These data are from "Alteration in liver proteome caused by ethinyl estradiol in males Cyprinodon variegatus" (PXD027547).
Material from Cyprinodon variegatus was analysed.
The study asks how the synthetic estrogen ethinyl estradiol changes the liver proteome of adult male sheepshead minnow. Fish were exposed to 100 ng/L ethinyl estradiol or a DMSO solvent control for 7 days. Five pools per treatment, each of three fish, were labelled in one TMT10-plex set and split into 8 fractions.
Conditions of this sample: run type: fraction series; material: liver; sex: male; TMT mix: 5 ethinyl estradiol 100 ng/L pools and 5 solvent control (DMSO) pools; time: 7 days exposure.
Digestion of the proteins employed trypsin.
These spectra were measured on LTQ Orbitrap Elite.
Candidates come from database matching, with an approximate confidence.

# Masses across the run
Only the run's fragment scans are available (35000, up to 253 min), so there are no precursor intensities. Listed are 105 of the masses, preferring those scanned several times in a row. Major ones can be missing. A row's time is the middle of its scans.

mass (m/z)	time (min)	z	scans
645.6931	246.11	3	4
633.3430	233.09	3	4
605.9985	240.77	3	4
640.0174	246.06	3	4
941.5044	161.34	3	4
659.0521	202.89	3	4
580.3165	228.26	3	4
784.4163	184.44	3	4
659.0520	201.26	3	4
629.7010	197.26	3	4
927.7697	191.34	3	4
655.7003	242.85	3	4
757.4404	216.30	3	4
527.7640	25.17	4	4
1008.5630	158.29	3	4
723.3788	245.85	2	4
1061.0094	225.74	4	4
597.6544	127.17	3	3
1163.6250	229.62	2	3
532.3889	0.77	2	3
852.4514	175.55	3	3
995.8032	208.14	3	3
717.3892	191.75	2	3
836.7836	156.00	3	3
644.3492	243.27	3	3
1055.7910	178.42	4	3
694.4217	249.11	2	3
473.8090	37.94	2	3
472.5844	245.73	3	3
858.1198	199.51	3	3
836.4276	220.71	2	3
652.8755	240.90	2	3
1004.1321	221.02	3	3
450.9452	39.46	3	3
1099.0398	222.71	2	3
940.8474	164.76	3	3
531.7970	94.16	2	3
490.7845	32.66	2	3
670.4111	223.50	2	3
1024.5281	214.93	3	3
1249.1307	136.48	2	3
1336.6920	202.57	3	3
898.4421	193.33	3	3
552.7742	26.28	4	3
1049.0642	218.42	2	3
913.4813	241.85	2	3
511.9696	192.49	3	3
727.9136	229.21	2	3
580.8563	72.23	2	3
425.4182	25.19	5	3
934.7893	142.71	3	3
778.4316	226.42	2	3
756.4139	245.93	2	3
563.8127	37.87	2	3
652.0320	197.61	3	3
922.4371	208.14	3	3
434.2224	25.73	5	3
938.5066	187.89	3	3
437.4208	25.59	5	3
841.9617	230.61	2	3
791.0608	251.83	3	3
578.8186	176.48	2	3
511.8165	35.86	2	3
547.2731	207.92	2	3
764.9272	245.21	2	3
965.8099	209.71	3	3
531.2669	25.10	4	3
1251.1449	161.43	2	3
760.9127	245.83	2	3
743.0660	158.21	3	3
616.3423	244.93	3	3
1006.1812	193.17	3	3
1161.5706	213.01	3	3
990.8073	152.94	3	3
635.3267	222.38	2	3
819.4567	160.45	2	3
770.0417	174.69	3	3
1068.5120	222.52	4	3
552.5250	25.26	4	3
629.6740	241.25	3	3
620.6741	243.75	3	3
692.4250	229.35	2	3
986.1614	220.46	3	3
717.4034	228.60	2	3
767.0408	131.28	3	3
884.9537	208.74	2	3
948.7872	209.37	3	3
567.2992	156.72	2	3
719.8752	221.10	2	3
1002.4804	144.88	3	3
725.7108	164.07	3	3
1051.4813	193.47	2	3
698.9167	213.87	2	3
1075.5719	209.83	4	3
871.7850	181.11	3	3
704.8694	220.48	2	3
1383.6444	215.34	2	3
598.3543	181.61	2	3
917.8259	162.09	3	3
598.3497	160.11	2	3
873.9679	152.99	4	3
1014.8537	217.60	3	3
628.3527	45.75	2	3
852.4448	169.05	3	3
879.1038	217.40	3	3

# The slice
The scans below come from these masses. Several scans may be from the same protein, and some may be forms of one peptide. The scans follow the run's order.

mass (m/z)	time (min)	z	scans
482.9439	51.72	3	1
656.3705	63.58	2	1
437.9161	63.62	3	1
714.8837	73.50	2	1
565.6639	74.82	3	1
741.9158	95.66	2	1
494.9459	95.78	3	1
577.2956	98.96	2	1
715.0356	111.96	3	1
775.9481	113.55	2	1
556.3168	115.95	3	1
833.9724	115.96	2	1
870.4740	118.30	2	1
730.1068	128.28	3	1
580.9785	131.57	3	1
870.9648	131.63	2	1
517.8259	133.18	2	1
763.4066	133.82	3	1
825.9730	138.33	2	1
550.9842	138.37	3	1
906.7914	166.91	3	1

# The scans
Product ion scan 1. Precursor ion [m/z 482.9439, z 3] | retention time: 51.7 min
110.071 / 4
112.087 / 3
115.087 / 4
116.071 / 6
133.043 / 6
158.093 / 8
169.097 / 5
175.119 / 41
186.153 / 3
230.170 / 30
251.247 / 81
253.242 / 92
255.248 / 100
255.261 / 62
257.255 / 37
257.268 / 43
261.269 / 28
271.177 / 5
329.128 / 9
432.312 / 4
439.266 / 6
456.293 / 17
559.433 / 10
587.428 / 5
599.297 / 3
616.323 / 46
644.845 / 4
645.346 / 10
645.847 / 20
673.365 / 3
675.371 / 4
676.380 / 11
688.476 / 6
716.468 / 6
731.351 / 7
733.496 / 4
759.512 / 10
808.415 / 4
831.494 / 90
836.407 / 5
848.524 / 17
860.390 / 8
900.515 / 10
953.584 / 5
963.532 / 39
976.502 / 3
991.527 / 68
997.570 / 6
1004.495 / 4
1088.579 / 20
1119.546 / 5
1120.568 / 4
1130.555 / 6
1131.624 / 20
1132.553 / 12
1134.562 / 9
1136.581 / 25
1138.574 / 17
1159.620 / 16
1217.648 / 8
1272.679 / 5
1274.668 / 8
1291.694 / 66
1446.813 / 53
Potential peptides:
1. [TMT6plex]-K[TMT6plex]EDC[Carbamidomethyl]PAIR (confident, 99%)
Source protein: Protein disulfide-isomerase (A0A3Q2CL87)
Labelled peaks:
m/z 112.087: immonium R-NH3
m/z 133.043: immonium C(cam)
m/z 158.093: y1-NH3
m/z 175.119: y1
m/z 230.170: whole tag
m/z 271.177: y2-NH3
m/z 329.128: internal C[Carbamidomethyl]PA
m/z 439.266: y4-NH3
m/z 456.293: y4
m/z 559.433: a1
m/z 587.428: b1
m/z 599.297: y5-NH3
m/z 616.323: y5
m/z 688.476: a2
m/z 716.468: b2
m/z 731.351: y6
m/z 831.494: b3
m/z 860.390: y7
m/z 963.532: a4
m/z 991.527: b4
m/z 1088.579: b5
m/z 1131.624: a6
m/z 1159.620: b6
m/z 1446.813: parent

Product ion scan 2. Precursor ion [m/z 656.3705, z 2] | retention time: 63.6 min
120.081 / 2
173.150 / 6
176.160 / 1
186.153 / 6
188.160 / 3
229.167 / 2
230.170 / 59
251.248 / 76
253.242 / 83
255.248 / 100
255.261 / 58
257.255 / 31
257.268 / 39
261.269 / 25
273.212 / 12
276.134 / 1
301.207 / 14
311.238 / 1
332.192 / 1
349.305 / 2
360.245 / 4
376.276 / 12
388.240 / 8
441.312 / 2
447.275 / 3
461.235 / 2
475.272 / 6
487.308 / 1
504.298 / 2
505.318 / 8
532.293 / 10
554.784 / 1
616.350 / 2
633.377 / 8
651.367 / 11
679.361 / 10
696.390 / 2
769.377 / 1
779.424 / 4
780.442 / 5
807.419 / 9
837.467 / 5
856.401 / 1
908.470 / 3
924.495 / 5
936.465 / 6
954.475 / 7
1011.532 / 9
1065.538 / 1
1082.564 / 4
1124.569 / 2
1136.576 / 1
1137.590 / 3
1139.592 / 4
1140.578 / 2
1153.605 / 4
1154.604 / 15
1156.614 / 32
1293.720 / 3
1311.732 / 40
Potential peptides:
1. [TMT6plex]-ASSGFQEK[TMT6plex] (confident, 99%)
Source protein: Protein disulfide-isomerase (A0A3Q2CL87)
Labelled peaks:
m/z 120.081: immonium F
m/z 230.170: whole tag
m/z 273.212: a1
m/z 301.207: b1
m/z 360.245: a2
m/z 376.276: y1
m/z 388.240: b2
m/z 447.275: a3
m/z 475.272: b3
m/z 487.308: y2-H2O
m/z 504.298: a4
m/z 505.318: y2
m/z 532.293: b4
m/z 616.350: y3-NH3
m/z 633.377: y3
m/z 651.367: a5
m/z 679.361: b5
m/z 779.424: a6
m/z 780.442: y4
m/z 807.419: b6
m/z 837.467: y5
m/z 908.470: a7
m/z 924.495: y6
m/z 936.465: b7
m/z 1011.532: y7
m/z 1311.732: parent

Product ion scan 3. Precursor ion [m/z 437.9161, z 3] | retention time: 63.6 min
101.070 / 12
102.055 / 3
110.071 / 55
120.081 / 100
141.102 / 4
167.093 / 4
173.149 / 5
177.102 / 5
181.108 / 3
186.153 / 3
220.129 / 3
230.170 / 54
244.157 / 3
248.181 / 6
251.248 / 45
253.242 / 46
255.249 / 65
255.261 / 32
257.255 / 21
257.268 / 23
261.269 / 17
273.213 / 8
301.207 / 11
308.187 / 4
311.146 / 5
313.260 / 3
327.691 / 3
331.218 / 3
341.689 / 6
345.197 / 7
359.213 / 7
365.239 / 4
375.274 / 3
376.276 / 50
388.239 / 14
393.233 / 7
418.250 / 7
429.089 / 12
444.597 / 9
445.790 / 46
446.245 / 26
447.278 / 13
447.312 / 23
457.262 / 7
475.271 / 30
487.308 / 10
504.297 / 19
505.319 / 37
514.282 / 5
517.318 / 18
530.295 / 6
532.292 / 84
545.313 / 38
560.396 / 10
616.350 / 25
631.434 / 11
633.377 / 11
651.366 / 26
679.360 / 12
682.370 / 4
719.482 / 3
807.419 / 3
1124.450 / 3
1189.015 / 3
Same neutral mass as scan 2, at another charge and at about the same time. The peaks in common include scan 2's b2, b3, b4, b5, b6, y1, y2 and y3.
Potential peptides:
1. [TMT6plex]-ASSGFQEK[TMT6plex] (confident, 99%)
Source protein: Protein disulfide-isomerase (A0A3Q2CL87)
Labelled peaks:
m/z 101.070: immonium Q
m/z 102.055: immonium E
m/z 120.081: immonium F
m/z 230.170: whole tag
m/z 244.157: y2-H2O²⁺
m/z 273.213: a1
m/z 301.207: b1
m/z 308.187: y3-H2O²⁺
m/z 376.276: y1
m/z 388.239: b2
m/z 447.278: a3
m/z 457.262: b3-H2O
m/z 475.271: b3
m/z 487.308: y2-H2O
m/z 504.297: a4
m/z 505.319: y2
m/z 514.282: b4-H2O
m/z 532.292: b4
m/z 616.350: y3-NH3
m/z 633.377: y3
m/z 651.366: a5
m/z 679.360: b5
m/z 807.419: b6

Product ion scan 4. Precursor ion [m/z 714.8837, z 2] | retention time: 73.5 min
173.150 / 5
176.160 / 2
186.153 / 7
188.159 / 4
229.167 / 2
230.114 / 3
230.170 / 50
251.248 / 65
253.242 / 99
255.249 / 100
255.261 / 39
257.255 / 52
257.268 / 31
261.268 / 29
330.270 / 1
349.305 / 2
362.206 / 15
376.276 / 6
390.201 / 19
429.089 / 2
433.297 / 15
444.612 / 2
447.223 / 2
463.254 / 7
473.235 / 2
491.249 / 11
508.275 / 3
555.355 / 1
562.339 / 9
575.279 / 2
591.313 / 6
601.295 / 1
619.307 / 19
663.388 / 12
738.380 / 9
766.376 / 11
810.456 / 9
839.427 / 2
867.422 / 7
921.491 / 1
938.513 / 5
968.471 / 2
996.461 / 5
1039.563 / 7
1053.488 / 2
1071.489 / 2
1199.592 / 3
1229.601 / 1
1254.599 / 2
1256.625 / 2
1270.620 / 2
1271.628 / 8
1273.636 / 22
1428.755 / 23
Potential peptides:
1. [TMT6plex]-C[Carbamidomethyl]TQFTEGK[TMT6plex] (confident, 99%)
Source protein: Protein disulfide-isomerase (A0A3Q2CL87)
Labelled peaks:
m/z 230.170: whole tag
m/z 362.206: a1
m/z 376.276: y1
m/z 390.201: b1
m/z 433.297: y2
m/z 463.254: a2
m/z 473.235: b2-H2O
m/z 491.249: b2
m/z 562.339: y3
m/z 591.313: a3
m/z 601.295: b3-H2O
m/z 619.307: b3
m/z 663.388: y4
m/z 738.380: a4
m/z 766.376: b4
m/z 810.456: y5
m/z 839.427: a5
m/z 867.422: b5
m/z 921.491: y6-NH3
m/z 938.513: y6
m/z 968.471: a6
m/z 996.461: b6
m/z 1039.563: y7
m/z 1053.488: b7
m/z 1428.755: parent

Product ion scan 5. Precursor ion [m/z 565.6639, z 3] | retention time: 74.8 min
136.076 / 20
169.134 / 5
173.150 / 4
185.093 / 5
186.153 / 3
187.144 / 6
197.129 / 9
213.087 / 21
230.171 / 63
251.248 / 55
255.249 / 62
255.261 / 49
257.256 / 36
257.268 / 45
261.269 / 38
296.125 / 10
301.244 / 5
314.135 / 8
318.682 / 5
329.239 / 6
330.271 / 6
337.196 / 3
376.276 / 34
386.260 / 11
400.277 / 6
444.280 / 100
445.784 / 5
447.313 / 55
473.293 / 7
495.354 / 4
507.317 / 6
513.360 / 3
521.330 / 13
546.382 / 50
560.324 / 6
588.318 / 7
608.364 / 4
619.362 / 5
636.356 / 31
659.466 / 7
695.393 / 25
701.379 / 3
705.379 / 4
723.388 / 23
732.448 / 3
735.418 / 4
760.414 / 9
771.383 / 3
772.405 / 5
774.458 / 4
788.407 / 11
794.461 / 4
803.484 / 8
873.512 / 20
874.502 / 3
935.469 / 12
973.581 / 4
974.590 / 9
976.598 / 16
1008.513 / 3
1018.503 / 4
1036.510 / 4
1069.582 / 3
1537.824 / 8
Potential peptides:
1. YK[TMT6plex]DSPDTIVAK[TMT6plex] (confident, 99%)
Source protein: Protein disulfide-isomerase (A0A3Q2CL87)
Labelled peaks:
m/z 136.076: immonium Y
m/z 230.171: whole tag
m/z 296.125: internal PDT-H2O
m/z 314.135: internal PDT
m/z 318.682: b3²⁺
m/z 376.276: y1
m/z 447.313: y2
m/z 521.330: b2
m/z 546.382: y3
m/z 560.324: internal K[TMT6plex]DS
m/z 608.364: a3
m/z 636.356: b3
m/z 659.466: y4
m/z 695.393: a4
m/z 705.379: b4-H2O
m/z 723.388: b4
m/z 935.469: b6
m/z 1018.503: b7-H2O
m/z 1036.510: b7

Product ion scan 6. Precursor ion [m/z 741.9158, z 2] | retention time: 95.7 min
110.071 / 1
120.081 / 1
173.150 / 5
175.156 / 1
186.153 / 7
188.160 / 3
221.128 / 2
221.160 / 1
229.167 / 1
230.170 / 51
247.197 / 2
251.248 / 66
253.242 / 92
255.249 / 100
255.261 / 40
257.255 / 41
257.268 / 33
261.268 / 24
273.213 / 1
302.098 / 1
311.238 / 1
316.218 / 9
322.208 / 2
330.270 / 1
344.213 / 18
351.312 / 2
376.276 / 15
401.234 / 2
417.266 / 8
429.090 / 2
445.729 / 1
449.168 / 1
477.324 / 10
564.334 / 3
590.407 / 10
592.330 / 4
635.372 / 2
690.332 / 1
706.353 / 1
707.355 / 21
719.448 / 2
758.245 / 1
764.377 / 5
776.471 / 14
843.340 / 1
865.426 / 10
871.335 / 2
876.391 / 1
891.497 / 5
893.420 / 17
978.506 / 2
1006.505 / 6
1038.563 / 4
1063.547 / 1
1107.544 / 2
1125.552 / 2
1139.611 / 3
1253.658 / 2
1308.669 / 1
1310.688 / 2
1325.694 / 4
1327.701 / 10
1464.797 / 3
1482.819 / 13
Potential peptides:
1. [TMT6plex]-NTFDGELTK[TMT6plex] (confident, 99%)
Source protein: Protein disulfide-isomerase (A0A3Q2CL87)
Labelled peaks:
m/z 120.081: immonium F
m/z 230.170: whole tag
m/z 302.098: internal DGE
m/z 316.218: a1
m/z 344.213: b1
m/z 376.276: y1
m/z 417.266: a2
m/z 449.168: internal FDGE
m/z 477.324: y2
m/z 564.334: a3
m/z 590.407: y3
m/z 592.330: b3
m/z 690.332: b4-NH3
m/z 707.355: b4
m/z 719.448: y4
m/z 764.377: b5
m/z 776.471: y5
m/z 865.426: a6
m/z 876.391: b6-NH3
m/z 891.497: y6
m/z 893.420: b6
m/z 978.506: a7
m/z 1006.505: b7
m/z 1038.563: y7
m/z 1107.544: b8
m/z 1139.611: y8
m/z 1482.819: parent

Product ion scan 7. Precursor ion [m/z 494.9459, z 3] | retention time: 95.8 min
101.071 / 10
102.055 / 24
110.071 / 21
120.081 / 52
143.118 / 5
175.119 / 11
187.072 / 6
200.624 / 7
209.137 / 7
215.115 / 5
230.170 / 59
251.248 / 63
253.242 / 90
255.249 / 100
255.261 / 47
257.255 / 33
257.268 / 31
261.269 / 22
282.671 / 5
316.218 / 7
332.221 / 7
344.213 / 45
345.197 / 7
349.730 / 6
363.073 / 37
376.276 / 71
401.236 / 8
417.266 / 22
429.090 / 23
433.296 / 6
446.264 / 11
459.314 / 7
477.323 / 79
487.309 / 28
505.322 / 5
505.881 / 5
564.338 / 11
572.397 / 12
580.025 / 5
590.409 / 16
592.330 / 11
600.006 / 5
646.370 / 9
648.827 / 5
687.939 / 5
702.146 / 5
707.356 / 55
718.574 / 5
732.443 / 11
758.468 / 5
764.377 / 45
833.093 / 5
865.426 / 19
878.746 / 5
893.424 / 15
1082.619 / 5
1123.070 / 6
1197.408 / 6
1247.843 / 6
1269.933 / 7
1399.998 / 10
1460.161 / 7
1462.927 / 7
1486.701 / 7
Same neutral mass as scan 6, at another charge and at about the same time. Shared peaks include scan 6's b1, b3, b4, b5, b6, y1, y2 and y3.
Potential peptides:
1. [TMT6plex]-NTFDGELTK[TMT6plex] (confident, 99%)
Source protein: Protein disulfide-isomerase (A0A3Q2CL87)
Labelled peaks:
m/z 102.055: immonium E
m/z 120.081: immonium F
m/z 230.170: whole tag
m/z 316.218: a1
m/z 344.213: b1
m/z 376.276: y1
m/z 417.266: a2
m/z 459.314: y2-H2O
m/z 477.323: y2
m/z 564.338: a3
m/z 572.397: y3-H2O
m/z 590.409: y3
m/z 592.330: b3
m/z 707.356: b4
m/z 758.468: y5-H2O
m/z 764.377: b5
m/z 865.426: a6
m/z 893.424: b6

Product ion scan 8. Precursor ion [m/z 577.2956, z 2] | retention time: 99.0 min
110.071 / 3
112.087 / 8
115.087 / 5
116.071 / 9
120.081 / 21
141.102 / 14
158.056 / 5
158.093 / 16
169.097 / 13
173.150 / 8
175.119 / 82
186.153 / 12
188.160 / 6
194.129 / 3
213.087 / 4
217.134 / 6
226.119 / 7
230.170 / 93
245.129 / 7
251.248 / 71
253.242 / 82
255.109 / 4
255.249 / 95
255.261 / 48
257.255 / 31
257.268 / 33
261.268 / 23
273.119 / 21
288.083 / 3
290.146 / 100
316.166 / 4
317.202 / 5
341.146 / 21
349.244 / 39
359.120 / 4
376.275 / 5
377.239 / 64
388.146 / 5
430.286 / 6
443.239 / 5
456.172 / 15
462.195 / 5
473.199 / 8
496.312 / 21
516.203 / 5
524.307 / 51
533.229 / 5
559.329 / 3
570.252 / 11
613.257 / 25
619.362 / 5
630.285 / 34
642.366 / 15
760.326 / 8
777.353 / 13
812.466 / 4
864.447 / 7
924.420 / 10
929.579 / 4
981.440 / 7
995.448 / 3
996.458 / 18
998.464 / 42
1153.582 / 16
Potential peptides:
1. [TMT6plex]-FFPAGDDR (confident, 99%)
Source protein: Protein disulfide-isomerase (A0A3Q2CL87)
Labelled peaks:
m/z 112.087: immonium R-NH3
m/z 120.081: immonium F
m/z 158.093: y1-NH3
m/z 175.119: y1
m/z 226.119: internal PAG
m/z 230.170: whole tag
m/z 273.119: y2-NH3
m/z 288.083: internal GDD
m/z 290.146: y2
m/z 316.166: internal FPA
m/z 341.146: internal PAGD
m/z 349.244: a1
m/z 359.120: internal AGDD
m/z 377.239: b1
m/z 388.146: y3-NH3
m/z 456.172: internal PAGDD
m/z 462.195: y4
m/z 496.312: a2
m/z 516.203: y5-NH3
m/z 524.307: b2
m/z 533.229: y5
m/z 613.257: y6-NH3
m/z 630.285: y6
m/z 760.326: y7-NH3
m/z 777.353: y7
m/z 864.447: b6
m/z 1153.582: parent

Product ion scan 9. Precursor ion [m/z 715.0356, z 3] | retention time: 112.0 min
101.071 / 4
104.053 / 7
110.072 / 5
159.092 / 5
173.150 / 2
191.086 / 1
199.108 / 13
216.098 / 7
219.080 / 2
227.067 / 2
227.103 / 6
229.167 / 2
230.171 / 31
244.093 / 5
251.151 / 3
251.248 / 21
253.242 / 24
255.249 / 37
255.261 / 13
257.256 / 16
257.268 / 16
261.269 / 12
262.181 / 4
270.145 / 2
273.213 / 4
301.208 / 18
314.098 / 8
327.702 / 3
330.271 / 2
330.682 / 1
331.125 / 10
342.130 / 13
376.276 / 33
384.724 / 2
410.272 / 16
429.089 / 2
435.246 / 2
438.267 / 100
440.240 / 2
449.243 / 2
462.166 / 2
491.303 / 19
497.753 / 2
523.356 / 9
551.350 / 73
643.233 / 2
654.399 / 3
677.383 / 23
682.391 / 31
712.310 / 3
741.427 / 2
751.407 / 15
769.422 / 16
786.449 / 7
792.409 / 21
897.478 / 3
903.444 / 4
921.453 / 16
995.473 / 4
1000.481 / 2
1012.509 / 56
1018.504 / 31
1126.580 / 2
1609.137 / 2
Potential peptides:
1. [TMT6plex]-AHLMSQDIPEDWDK[TMT6plex] (confident, 99%)
Source protein: Protein disulfide-isomerase (A0A3Q2CL87)
Labelled peaks:
m/z 101.071: immonium Q
m/z 104.053: immonium M
m/z 110.072: immonium H
m/z 159.092: immonium W
m/z 191.086: internal MS-CO
m/z 199.108: internal PE-CO
m/z 216.098: internal SQ
m/z 219.080: internal MS
m/z 227.103: internal PE
m/z 230.171: whole tag
m/z 244.093: internal QD
m/z 251.151: internal HL
m/z 273.213: a1
m/z 301.208: b1
m/z 330.682: y3-NH3²⁺
m/z 331.125: internal SQD
m/z 342.130: internal PED
m/z 376.276: y1
m/z 410.272: a2
m/z 438.267: b2
m/z 440.240: b6-H2O²⁺
m/z 449.243: b6²⁺
m/z 462.166: internal MSQD
m/z 491.303: y2
m/z 497.753: b7-H2O²⁺
m/z 523.356: a3
m/z 551.350: b3
m/z 643.233: internal PEDWD
m/z 654.399: a4
m/z 677.383: y3
m/z 682.391: b4
m/z 741.427: a5
m/z 751.407: b5-H2O
m/z 769.422: b5
m/z 792.409: y4
m/z 897.478: b6
m/z 903.444: y5-H2O
m/z 921.453: y5
m/z 1012.509: b7
m/z 1018.504: y6

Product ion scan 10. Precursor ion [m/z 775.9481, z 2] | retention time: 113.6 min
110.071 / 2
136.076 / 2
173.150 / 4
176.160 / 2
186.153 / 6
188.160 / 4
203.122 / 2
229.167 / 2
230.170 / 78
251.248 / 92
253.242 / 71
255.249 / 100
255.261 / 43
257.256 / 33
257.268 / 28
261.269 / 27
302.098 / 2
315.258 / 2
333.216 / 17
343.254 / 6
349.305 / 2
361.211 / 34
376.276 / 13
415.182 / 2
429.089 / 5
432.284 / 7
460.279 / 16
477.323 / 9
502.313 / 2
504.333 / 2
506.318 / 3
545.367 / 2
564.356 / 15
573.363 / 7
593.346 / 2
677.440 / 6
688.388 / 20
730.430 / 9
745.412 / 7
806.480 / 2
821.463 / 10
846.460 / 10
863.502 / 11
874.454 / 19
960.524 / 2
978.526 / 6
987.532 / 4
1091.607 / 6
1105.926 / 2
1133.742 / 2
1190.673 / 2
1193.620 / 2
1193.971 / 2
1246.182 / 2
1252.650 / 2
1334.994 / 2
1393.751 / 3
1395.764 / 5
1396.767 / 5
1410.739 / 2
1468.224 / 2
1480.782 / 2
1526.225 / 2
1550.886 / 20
Potential peptides:
1. [TMT6plex]-MVLDGEISTK[TMT6plex] (leaning, 75%)
Labelled peaks:
m/z 230.170: whole tag
m/z 302.098: internal DGE
m/z 333.216: a1
m/z 361.211: b1
m/z 376.276: y1
m/z 415.182: internal LDGE
m/z 432.284: a2
m/z 460.279: b2
m/z 477.323: y2
m/z 545.367: a3
m/z 564.356: y3
m/z 573.363: b3
m/z 677.440: y4
m/z 688.388: b4
m/z 745.412: b5
m/z 806.480: y5
m/z 846.460: a6
m/z 863.502: y6
m/z 874.454: b6
m/z 960.524: y7-H2O
m/z 978.526: y7
m/z 987.532: b7
m/z 1091.607: y8
m/z 1190.673: y9
m/z 1550.886: parent

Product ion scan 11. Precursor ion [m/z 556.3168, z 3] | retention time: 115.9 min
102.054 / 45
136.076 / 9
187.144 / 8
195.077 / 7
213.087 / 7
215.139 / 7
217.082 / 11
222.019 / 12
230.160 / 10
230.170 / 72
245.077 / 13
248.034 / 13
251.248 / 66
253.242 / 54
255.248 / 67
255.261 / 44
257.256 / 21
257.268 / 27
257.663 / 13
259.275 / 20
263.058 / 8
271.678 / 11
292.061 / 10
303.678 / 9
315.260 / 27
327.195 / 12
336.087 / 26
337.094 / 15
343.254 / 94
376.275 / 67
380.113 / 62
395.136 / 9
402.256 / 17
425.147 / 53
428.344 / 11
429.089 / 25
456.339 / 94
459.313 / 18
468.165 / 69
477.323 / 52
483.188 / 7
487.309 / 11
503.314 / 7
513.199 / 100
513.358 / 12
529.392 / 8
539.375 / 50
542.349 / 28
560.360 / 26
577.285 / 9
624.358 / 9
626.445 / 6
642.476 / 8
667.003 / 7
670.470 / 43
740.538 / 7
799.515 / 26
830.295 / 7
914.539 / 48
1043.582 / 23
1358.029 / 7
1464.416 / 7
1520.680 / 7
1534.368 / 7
Potential peptides:
1. [TMT6plex]-LITLEDEM[Oxidation]TK[TMT6plex] (confident, 99%)
Source protein: Protein disulfide-isomerase (A0A3Q2CL87)
Labelled peaks:
m/z 102.054: immonium E
m/z 230.160: y2-H2O²⁺
m/z 230.170: whole tag
m/z 303.678: y3-H2O²⁺
m/z 315.260: a1
m/z 343.254: b1
m/z 376.275: y1
m/z 428.344: a2
m/z 456.339: b2
m/z 459.313: y2-H2O
m/z 477.323: y2
m/z 529.392: a3
m/z 539.375: b3-H2O
m/z 560.360: y3-CH4SO
m/z 624.358: y3
m/z 642.476: a4
m/z 670.470: b4
m/z 799.515: b5
m/z 914.539: b6
m/z 1043.582: b7

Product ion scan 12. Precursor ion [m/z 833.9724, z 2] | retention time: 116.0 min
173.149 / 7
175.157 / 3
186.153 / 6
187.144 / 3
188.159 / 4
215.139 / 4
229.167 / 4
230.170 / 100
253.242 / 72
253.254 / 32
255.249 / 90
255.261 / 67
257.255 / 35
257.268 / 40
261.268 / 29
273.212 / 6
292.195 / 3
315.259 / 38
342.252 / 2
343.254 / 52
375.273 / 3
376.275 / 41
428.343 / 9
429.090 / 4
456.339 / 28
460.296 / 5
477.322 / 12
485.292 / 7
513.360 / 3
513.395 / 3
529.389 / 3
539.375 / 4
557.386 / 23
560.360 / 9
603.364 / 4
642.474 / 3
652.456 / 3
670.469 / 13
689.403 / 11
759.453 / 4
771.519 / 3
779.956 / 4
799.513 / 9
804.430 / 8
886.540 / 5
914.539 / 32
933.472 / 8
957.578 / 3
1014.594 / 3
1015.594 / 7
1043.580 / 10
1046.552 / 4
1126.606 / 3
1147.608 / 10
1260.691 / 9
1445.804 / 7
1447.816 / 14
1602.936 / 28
Same neutral mass as scan 11, in a different charge state and at about the same time. Shared peaks include that scan's b1, b2, b4, b5, b6, b7, y1 and y2.
Potential peptides:
1. [TMT6plex]-LITLEDEM[Oxidation]TK[TMT6plex] (confident, 99%)
Source protein: Protein disulfide-isomerase (A0A3Q2CL87)
Labelled peaks:
m/z 230.170: whole tag
m/z 315.259: a1
m/z 343.254: b1
m/z 376.275: y1
m/z 428.343: a2
m/z 456.339: b2
m/z 460.296: y2-NH3
m/z 477.322: y2
m/z 529.389: a3
m/z 539.375: b3-H2O
m/z 557.386: b3
m/z 560.360: y3-CH4SO
m/z 642.474: a4
m/z 652.456: b4-H2O
m/z 670.469: b4
m/z 689.403: y4-CH4SO
m/z 771.519: a5
m/z 799.513: b5
m/z 804.430: y5-CH4SO
m/z 886.540: a6
m/z 914.539: b6
m/z 933.472: y6-CH4SO
m/z 1043.580: b7
m/z 1046.552: y7-CH4SO
m/z 1147.608: y8-CH4SO
m/z 1260.691: y9-CH4SO

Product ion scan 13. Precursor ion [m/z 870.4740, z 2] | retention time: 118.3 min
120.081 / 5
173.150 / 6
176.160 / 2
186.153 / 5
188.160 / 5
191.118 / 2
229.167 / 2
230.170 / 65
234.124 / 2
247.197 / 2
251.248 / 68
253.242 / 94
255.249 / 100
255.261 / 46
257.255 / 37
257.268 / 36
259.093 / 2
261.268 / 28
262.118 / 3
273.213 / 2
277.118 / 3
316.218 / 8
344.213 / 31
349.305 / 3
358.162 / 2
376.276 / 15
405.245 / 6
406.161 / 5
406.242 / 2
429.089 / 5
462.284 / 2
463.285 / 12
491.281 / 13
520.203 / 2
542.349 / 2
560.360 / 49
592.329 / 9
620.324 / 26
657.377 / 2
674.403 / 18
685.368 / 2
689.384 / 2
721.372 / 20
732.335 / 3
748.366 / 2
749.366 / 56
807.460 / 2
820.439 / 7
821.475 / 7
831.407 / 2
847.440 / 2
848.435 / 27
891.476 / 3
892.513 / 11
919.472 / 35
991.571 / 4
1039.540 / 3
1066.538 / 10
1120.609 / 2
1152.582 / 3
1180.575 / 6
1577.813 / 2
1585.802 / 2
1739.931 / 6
Potential peptides:
1. [TMT6plex]-NFEEVAFNPSK[TMT6plex] (confident, 99%)
Source protein: Protein disulfide-isomerase (A0A3Q2CL87)
Labelled peaks:
m/z 120.081: immonium F
m/z 230.170: whole tag
m/z 316.218: a1
m/z 344.213: b1
m/z 358.162: internal EEV
m/z 376.276: y1
m/z 406.161: internal FEE
m/z 463.285: a2
m/z 491.281: b2
m/z 542.349: y3-H2O
m/z 560.360: y3
m/z 592.329: a3
m/z 620.324: b3
m/z 657.377: y4-NH3
m/z 674.403: y4
m/z 721.372: a4
m/z 732.335: b4-NH3
m/z 749.366: b4
m/z 820.439: a5
m/z 821.475: y5
m/z 831.407: b5-NH3
m/z 848.435: b5
m/z 891.476: a6
m/z 892.513: y6
m/z 919.472: b6
m/z 991.571: y7
m/z 1066.538: b7
m/z 1152.582: a8
m/z 1180.575: b8
m/z 1739.931: parent

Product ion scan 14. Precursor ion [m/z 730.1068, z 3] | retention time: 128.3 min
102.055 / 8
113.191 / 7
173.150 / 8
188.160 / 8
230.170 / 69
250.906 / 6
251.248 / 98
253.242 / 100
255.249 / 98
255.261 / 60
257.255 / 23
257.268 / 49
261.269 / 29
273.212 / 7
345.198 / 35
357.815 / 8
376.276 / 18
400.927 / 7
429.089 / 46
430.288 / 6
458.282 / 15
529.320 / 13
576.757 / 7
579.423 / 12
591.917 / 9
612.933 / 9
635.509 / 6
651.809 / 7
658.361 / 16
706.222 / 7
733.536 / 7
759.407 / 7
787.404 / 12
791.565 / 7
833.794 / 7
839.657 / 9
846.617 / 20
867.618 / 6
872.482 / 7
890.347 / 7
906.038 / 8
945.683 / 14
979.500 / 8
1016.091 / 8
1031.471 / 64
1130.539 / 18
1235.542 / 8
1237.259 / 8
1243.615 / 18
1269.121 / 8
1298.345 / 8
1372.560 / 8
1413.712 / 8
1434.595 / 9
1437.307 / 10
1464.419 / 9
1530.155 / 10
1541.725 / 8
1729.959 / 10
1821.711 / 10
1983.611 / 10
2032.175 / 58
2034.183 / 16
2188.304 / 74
Potential peptides:
1. [TMT6plex]-DIAEEEDVLVLK[TMT6plex]K[TMT6plex] (confident, 99%)
Source protein: Protein disulfide-isomerase (A0A3Q2CL87)
Labelled peaks:
m/z 102.055: immonium E
m/z 230.170: whole tag
m/z 345.198: b1
m/z 376.276: y1
m/z 430.288: a2
m/z 458.282: b2
m/z 529.320: b3
m/z 579.423: y6²⁺
m/z 658.361: b4
m/z 733.536: y2
m/z 759.407: a5
m/z 787.404: b5
m/z 846.617: y3
m/z 945.683: y4
m/z 1031.471: b7
m/z 1130.539: b8
m/z 1243.615: b9
m/z 2188.304: parent

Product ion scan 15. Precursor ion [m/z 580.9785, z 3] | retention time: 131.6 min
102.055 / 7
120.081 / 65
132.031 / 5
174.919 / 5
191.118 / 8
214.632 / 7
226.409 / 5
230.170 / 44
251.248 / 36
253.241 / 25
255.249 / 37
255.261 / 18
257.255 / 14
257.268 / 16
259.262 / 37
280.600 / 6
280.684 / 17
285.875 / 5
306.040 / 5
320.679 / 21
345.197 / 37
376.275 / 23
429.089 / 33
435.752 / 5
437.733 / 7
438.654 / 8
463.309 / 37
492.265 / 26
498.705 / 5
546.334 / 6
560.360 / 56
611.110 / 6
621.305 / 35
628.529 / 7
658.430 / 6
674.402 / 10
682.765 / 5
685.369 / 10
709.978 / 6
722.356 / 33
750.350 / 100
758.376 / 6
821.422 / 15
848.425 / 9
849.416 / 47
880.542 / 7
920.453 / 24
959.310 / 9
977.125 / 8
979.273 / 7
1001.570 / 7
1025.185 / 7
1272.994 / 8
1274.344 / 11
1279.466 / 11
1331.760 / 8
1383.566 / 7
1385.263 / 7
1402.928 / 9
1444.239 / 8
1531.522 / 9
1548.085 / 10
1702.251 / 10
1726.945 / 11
Against scan 13, this peptide measures about 0.98 Da heavier. Shared peaks include that scan's y1, y3 and y4. Shifted by that mass: that scan's b1 to 345.197, b2 to 492.265, b3 to 621.305, b4 to 750.350, b5 to 849.416.
Potential peptides:
1. [TMT6plex]-N[Deamidated]FEEVAFNPSK[TMT6plex] (confident, 99%)
Source protein: Protein disulfide-isomerase (A0A3Q2CL87)
Labelled peaks:
m/z 102.055: immonium E
m/z 120.081: immonium F
m/z 230.170: whole tag
m/z 280.684: y3²⁺
m/z 345.197: b1
m/z 376.275: y1
m/z 463.309: y2
m/z 492.265: b2
m/z 560.360: y3
m/z 621.305: b3
m/z 674.402: y4
m/z 722.356: a4
m/z 750.350: b4
m/z 821.422: a5
m/z 849.416: b5
m/z 920.453: b6

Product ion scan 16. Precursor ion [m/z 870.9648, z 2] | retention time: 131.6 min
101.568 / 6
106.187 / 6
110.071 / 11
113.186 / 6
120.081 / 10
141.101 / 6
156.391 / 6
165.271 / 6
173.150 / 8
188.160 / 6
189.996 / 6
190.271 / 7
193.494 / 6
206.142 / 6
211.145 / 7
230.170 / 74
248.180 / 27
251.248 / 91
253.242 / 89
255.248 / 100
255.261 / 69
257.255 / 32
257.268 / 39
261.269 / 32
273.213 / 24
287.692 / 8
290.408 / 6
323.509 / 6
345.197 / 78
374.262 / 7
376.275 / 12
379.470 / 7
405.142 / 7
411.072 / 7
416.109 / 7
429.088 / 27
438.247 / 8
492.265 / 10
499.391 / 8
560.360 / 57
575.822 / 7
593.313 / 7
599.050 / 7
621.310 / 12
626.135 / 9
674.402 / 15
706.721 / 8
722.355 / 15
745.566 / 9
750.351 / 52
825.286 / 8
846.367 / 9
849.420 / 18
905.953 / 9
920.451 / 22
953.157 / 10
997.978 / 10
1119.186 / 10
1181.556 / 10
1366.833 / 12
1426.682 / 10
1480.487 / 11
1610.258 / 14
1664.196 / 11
Same neutral mass as scan 15, at another charge and at about the same time. The peaks in common include scan 15's b2, b3, b4, b5, b6, y1, y3 and y4.
Potential peptides:
1. [TMT6plex]-N[Deamidated]FEEVAFNPSK[TMT6plex] (confident, 99%)
Source protein: Protein disulfide-isomerase (A0A3Q2CL87)
Labelled peaks:
m/z 120.081: immonium F
m/z 230.170: whole tag
m/z 345.197: b1
m/z 376.275: y1
m/z 438.247: y6-NH3²⁺
m/z 492.265: b2
m/z 560.360: y3
m/z 593.313: a3
m/z 621.310: b3
m/z 674.402: y4
m/z 722.355: a4
m/z 750.351: b4
m/z 849.420: b5
m/z 920.451: b6
m/z 1181.556: b8

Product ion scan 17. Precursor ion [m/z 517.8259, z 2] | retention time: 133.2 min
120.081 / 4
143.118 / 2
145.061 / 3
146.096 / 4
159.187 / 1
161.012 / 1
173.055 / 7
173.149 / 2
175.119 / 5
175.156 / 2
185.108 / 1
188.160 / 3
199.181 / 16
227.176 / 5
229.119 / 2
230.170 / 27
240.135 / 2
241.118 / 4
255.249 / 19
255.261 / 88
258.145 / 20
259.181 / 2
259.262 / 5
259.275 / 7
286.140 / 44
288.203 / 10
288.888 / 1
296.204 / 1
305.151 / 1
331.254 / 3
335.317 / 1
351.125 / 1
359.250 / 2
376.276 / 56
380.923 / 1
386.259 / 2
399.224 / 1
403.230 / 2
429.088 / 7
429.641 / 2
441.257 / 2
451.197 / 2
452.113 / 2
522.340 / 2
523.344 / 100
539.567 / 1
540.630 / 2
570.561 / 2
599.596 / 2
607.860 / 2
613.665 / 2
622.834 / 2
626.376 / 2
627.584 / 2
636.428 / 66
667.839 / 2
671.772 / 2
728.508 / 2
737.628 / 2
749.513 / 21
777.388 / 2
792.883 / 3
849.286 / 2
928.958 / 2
Potential peptides:
1. DGIILFK[TMT6plex] (fairly confident, 95%)
Source protein: Protein disulfide-isomerase (A0A3Q2CL87)
Labelled peaks:
m/z 120.081: immonium F
m/z 145.061: a2
m/z 173.055: b2
m/z 199.181: internal II-CO
m/z 227.176: internal II
m/z 230.170: whole tag
m/z 258.145: a3
m/z 286.140: b3
m/z 359.250: y1-NH3
m/z 376.276: y1
m/z 399.224: b4
m/z 523.344: y2
m/z 636.428: y3
m/z 749.513: y4

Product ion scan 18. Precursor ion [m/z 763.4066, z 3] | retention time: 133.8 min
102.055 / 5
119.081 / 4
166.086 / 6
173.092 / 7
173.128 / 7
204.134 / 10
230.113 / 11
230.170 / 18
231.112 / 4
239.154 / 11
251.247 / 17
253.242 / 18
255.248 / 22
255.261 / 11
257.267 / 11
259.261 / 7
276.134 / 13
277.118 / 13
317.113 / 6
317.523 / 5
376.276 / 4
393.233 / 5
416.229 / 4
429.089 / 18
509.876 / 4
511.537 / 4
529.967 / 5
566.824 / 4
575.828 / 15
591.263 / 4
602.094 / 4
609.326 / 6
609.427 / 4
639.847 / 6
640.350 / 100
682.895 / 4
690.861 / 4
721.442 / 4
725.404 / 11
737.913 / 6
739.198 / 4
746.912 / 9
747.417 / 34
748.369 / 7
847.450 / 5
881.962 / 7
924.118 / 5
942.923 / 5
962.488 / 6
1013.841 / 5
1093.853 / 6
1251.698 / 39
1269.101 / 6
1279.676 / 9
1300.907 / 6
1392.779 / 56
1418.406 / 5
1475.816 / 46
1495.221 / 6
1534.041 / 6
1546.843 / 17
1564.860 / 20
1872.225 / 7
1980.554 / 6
Potential peptides:
1. [TMT6plex]-YK[TMT6plex]PESSEITAESITQF (confident, 99%)
Source protein: Protein disulfide-isomerase (A0A3Q2CL87)
Labelled peaks:
m/z 102.055: immonium E
m/z 166.086: y1
m/z 173.092: internal TA
m/z 230.113: internal TQ
m/z 230.170: whole tag
m/z 276.134: y2-H2O
m/z 277.118: y2-NH3
m/z 393.233: b1
m/z 566.824: b6-H2O²⁺
m/z 575.828: b6²⁺
m/z 640.350: b7²⁺
m/z 747.417: b9²⁺
m/z 847.450: b11²⁺
m/z 881.962: b12-H2O²⁺
m/z 1392.779: b8
m/z 1475.816: b9-H2O
m/z 1546.843: b10-H2O
m/z 1564.860: b10

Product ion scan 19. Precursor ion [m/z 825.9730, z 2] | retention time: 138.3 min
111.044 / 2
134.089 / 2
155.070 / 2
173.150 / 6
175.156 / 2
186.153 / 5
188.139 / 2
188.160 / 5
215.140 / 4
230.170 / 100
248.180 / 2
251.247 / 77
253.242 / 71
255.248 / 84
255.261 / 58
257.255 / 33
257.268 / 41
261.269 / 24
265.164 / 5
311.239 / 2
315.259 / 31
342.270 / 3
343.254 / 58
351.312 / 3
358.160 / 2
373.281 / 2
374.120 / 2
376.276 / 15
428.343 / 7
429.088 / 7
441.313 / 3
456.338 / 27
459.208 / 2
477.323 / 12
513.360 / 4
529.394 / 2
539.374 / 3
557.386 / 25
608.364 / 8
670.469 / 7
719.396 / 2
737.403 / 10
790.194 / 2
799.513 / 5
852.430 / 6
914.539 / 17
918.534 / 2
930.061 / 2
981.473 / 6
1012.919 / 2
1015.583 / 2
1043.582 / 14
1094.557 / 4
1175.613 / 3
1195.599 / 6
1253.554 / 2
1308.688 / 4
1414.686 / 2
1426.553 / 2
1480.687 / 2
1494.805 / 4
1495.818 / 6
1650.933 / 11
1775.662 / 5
Compared with scan 11, the neutral mass is about 16.00 Da lighter. Recurring here: scan 11's b1, b2, b4, b5, b6, b7, y1 and y2. Moved by the same mass: scan 11's y3 to 608.364.
Potential peptides:
1. [TMT6plex]-LITLEDEMTK[TMT6plex] (confident, 99%)
Source protein: Protein disulfide-isomerase (A0A3Q2CL87)
Labelled peaks:
m/z 230.170: whole tag
m/z 315.259: a1
m/z 343.254: b1
m/z 358.160: internal LED
m/z 374.120: internal EDE
m/z 376.276: y1
m/z 428.343: a2
m/z 456.338: b2
m/z 459.208: internal TLED
m/z 477.323: y2
m/z 529.394: a3
m/z 539.374: b3-H2O
m/z 557.386: b3
m/z 608.364: y3
m/z 670.469: b4
m/z 719.396: y4-H2O
m/z 737.403: y4
m/z 799.513: b5
m/z 852.430: y5
m/z 914.539: b6
m/z 981.473: y6
m/z 1015.583: a7
m/z 1043.582: b7
m/z 1094.557: y7
m/z 1195.599: y8
m/z 1308.688: y9
m/z 1650.933: parent

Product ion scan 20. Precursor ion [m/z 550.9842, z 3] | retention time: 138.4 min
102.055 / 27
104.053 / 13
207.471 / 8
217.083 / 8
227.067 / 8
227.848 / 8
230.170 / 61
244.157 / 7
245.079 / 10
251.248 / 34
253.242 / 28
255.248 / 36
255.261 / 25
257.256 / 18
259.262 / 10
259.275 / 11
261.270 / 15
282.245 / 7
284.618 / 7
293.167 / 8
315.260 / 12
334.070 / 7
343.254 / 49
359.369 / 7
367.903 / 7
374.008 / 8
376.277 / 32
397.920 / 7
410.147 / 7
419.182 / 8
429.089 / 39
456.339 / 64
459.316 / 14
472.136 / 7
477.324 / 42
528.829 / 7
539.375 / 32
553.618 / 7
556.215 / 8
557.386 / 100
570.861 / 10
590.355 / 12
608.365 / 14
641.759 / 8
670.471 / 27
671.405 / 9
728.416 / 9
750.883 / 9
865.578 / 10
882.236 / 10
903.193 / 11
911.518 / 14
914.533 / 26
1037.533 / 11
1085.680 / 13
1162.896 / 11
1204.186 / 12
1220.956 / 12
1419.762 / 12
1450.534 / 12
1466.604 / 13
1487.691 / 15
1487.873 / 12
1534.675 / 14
Same neutral mass as scan 19, in a different charge state and at about the same time. Recurring here: that scan's b1, b2, b3, b4, b6, y1, y2 and y3.
Potential peptides:
1. [TMT6plex]-LITLEDEMTK[TMT6plex] (confident, 99%)
Source protein: Protein disulfide-isomerase (A0A3Q2CL87)
Labelled peaks:
m/z 102.055: immonium E
m/z 104.053: immonium M
m/z 230.170: whole tag
m/z 315.260: a1
m/z 343.254: b1
m/z 376.277: y1
m/z 456.339: b2
m/z 459.316: y2-H2O
m/z 477.324: y2
m/z 539.375: b3-H2O
m/z 557.386: b3
m/z 590.355: y3-H2O
m/z 608.365: y3
m/z 670.471: b4
m/z 914.533: b6

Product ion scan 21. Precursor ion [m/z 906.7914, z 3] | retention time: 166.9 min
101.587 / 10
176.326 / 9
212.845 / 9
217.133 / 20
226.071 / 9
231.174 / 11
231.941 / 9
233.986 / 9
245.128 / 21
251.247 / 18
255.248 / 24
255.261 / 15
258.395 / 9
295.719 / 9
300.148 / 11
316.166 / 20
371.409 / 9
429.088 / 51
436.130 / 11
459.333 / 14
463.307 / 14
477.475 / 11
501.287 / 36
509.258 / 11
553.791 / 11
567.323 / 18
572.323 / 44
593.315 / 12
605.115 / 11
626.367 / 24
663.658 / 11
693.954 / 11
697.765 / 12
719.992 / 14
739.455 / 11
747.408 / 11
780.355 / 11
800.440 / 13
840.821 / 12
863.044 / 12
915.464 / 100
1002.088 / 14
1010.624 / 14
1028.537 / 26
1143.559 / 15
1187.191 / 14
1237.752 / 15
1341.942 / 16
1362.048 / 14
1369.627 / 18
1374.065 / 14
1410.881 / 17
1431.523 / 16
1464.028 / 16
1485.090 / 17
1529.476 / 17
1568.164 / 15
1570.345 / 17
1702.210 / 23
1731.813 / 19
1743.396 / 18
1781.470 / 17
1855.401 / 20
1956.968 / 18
Potential peptides:
1. [TMT6plex]-AAEAIDDIPFAMTSSDDIYSK[TMT6plex] (fairly confident, 90%)
Source protein: Protein disulfide-isomerase (A0A3Q2CL87)
Labelled peaks:
m/z 316.166: internal PFA
m/z 463.307: y2
m/z 501.287: b3
m/z 572.323: b4
m/z 626.367: y3
m/z 739.455: y4
m/z 800.440: b6
m/z 915.464: b7
m/z 1028.537: b8
m/z 1143.559: y8
m/z 1731.813: b15-H2O

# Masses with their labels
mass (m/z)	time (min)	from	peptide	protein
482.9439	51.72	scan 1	[TMT6plex]-K[TMT6plex]EDC[Carbamidomethyl]PAIR	Protein disulfide-isomerase (A0A3Q2CL87)
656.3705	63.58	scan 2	[TMT6plex]-ASSGFQEK[TMT6plex]	Protein disulfide-isomerase (A0A3Q2CL87)
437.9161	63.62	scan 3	[TMT6plex]-ASSGFQEK[TMT6plex]	Protein disulfide-isomerase (A0A3Q2CL87)
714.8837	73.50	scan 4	[TMT6plex]-C[Carbamidomethyl]TQFTEGK[TMT6plex]	Protein disulfide-isomerase (A0A3Q2CL87)
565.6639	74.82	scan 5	YK[TMT6plex]DSPDTIVAK[TMT6plex]	Protein disulfide-isomerase (A0A3Q2CL87)
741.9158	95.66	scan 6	[TMT6plex]-NTFDGELTK[TMT6plex]	Protein disulfide-isomerase (A0A3Q2CL87)
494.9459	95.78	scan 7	[TMT6plex]-NTFDGELTK[TMT6plex]	Protein disulfide-isomerase (A0A3Q2CL87)
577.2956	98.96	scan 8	[TMT6plex]-FFPAGDDR	Protein disulfide-isomerase (A0A3Q2CL87)
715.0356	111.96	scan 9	[TMT6plex]-AHLMSQDIPEDWDK[TMT6plex]	Protein disulfide-isomerase (A0A3Q2CL87)
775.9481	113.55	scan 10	[TMT6plex]-MVLDGEISTK[TMT6plex] (uncertain)	-
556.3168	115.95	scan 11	[TMT6plex]-LITLEDEM[Oxidation]TK[TMT6plex]	Protein disulfide-isomerase (A0A3Q2CL87)
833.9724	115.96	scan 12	[TMT6plex]-LITLEDEM[Oxidation]TK[TMT6plex]	Protein disulfide-isomerase (A0A3Q2CL87)
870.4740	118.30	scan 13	[TMT6plex]-NFEEVAFNPSK[TMT6plex]	Protein disulfide-isomerase (A0A3Q2CL87)
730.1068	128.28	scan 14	[TMT6plex]-DIAEEEDVLVLK[TMT6plex]K[TMT6plex]	Protein disulfide-isomerase (A0A3Q2CL87)
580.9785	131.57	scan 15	[TMT6plex]-N[Deamidated]FEEVAFNPSK[TMT6plex]	Protein disulfide-isomerase (A0A3Q2CL87)
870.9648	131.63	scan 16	[TMT6plex]-N[Deamidated]FEEVAFNPSK[TMT6plex]	Protein disulfide-isomerase (A0A3Q2CL87)
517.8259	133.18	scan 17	DGIILFK[TMT6plex]	Protein disulfide-isomerase (A0A3Q2CL87)
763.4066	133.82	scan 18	[TMT6plex]-YK[TMT6plex]PESSEITAESITQF	Protein disulfide-isomerase (A0A3Q2CL87)
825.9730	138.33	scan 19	[TMT6plex]-LITLEDEMTK[TMT6plex]	Protein disulfide-isomerase (A0A3Q2CL87)
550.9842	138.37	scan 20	[TMT6plex]-LITLEDEMTK[TMT6plex]	Protein disulfide-isomerase (A0A3Q2CL87)
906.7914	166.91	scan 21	[TMT6plex]-AAEAIDDIPFAMTSSDDIYSK[TMT6plex]	Protein disulfide-isomerase (A0A3Q2CL87)

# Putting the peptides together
- Scans 1, 2, 3, 4, 5, 6, 7, 8, 9, 11, 12, 13, 14, 15, 16, 17, 18, 19, 20 and 21: 13 peptides of Protein disulfide-isomerase (A0A3Q2CL87). These scans cover residues 18-30, 174-194, 200-206, 213-221, 263-270, 308-349, 352-365, 375-385, 413-423 and 444-451 of its 512 residues.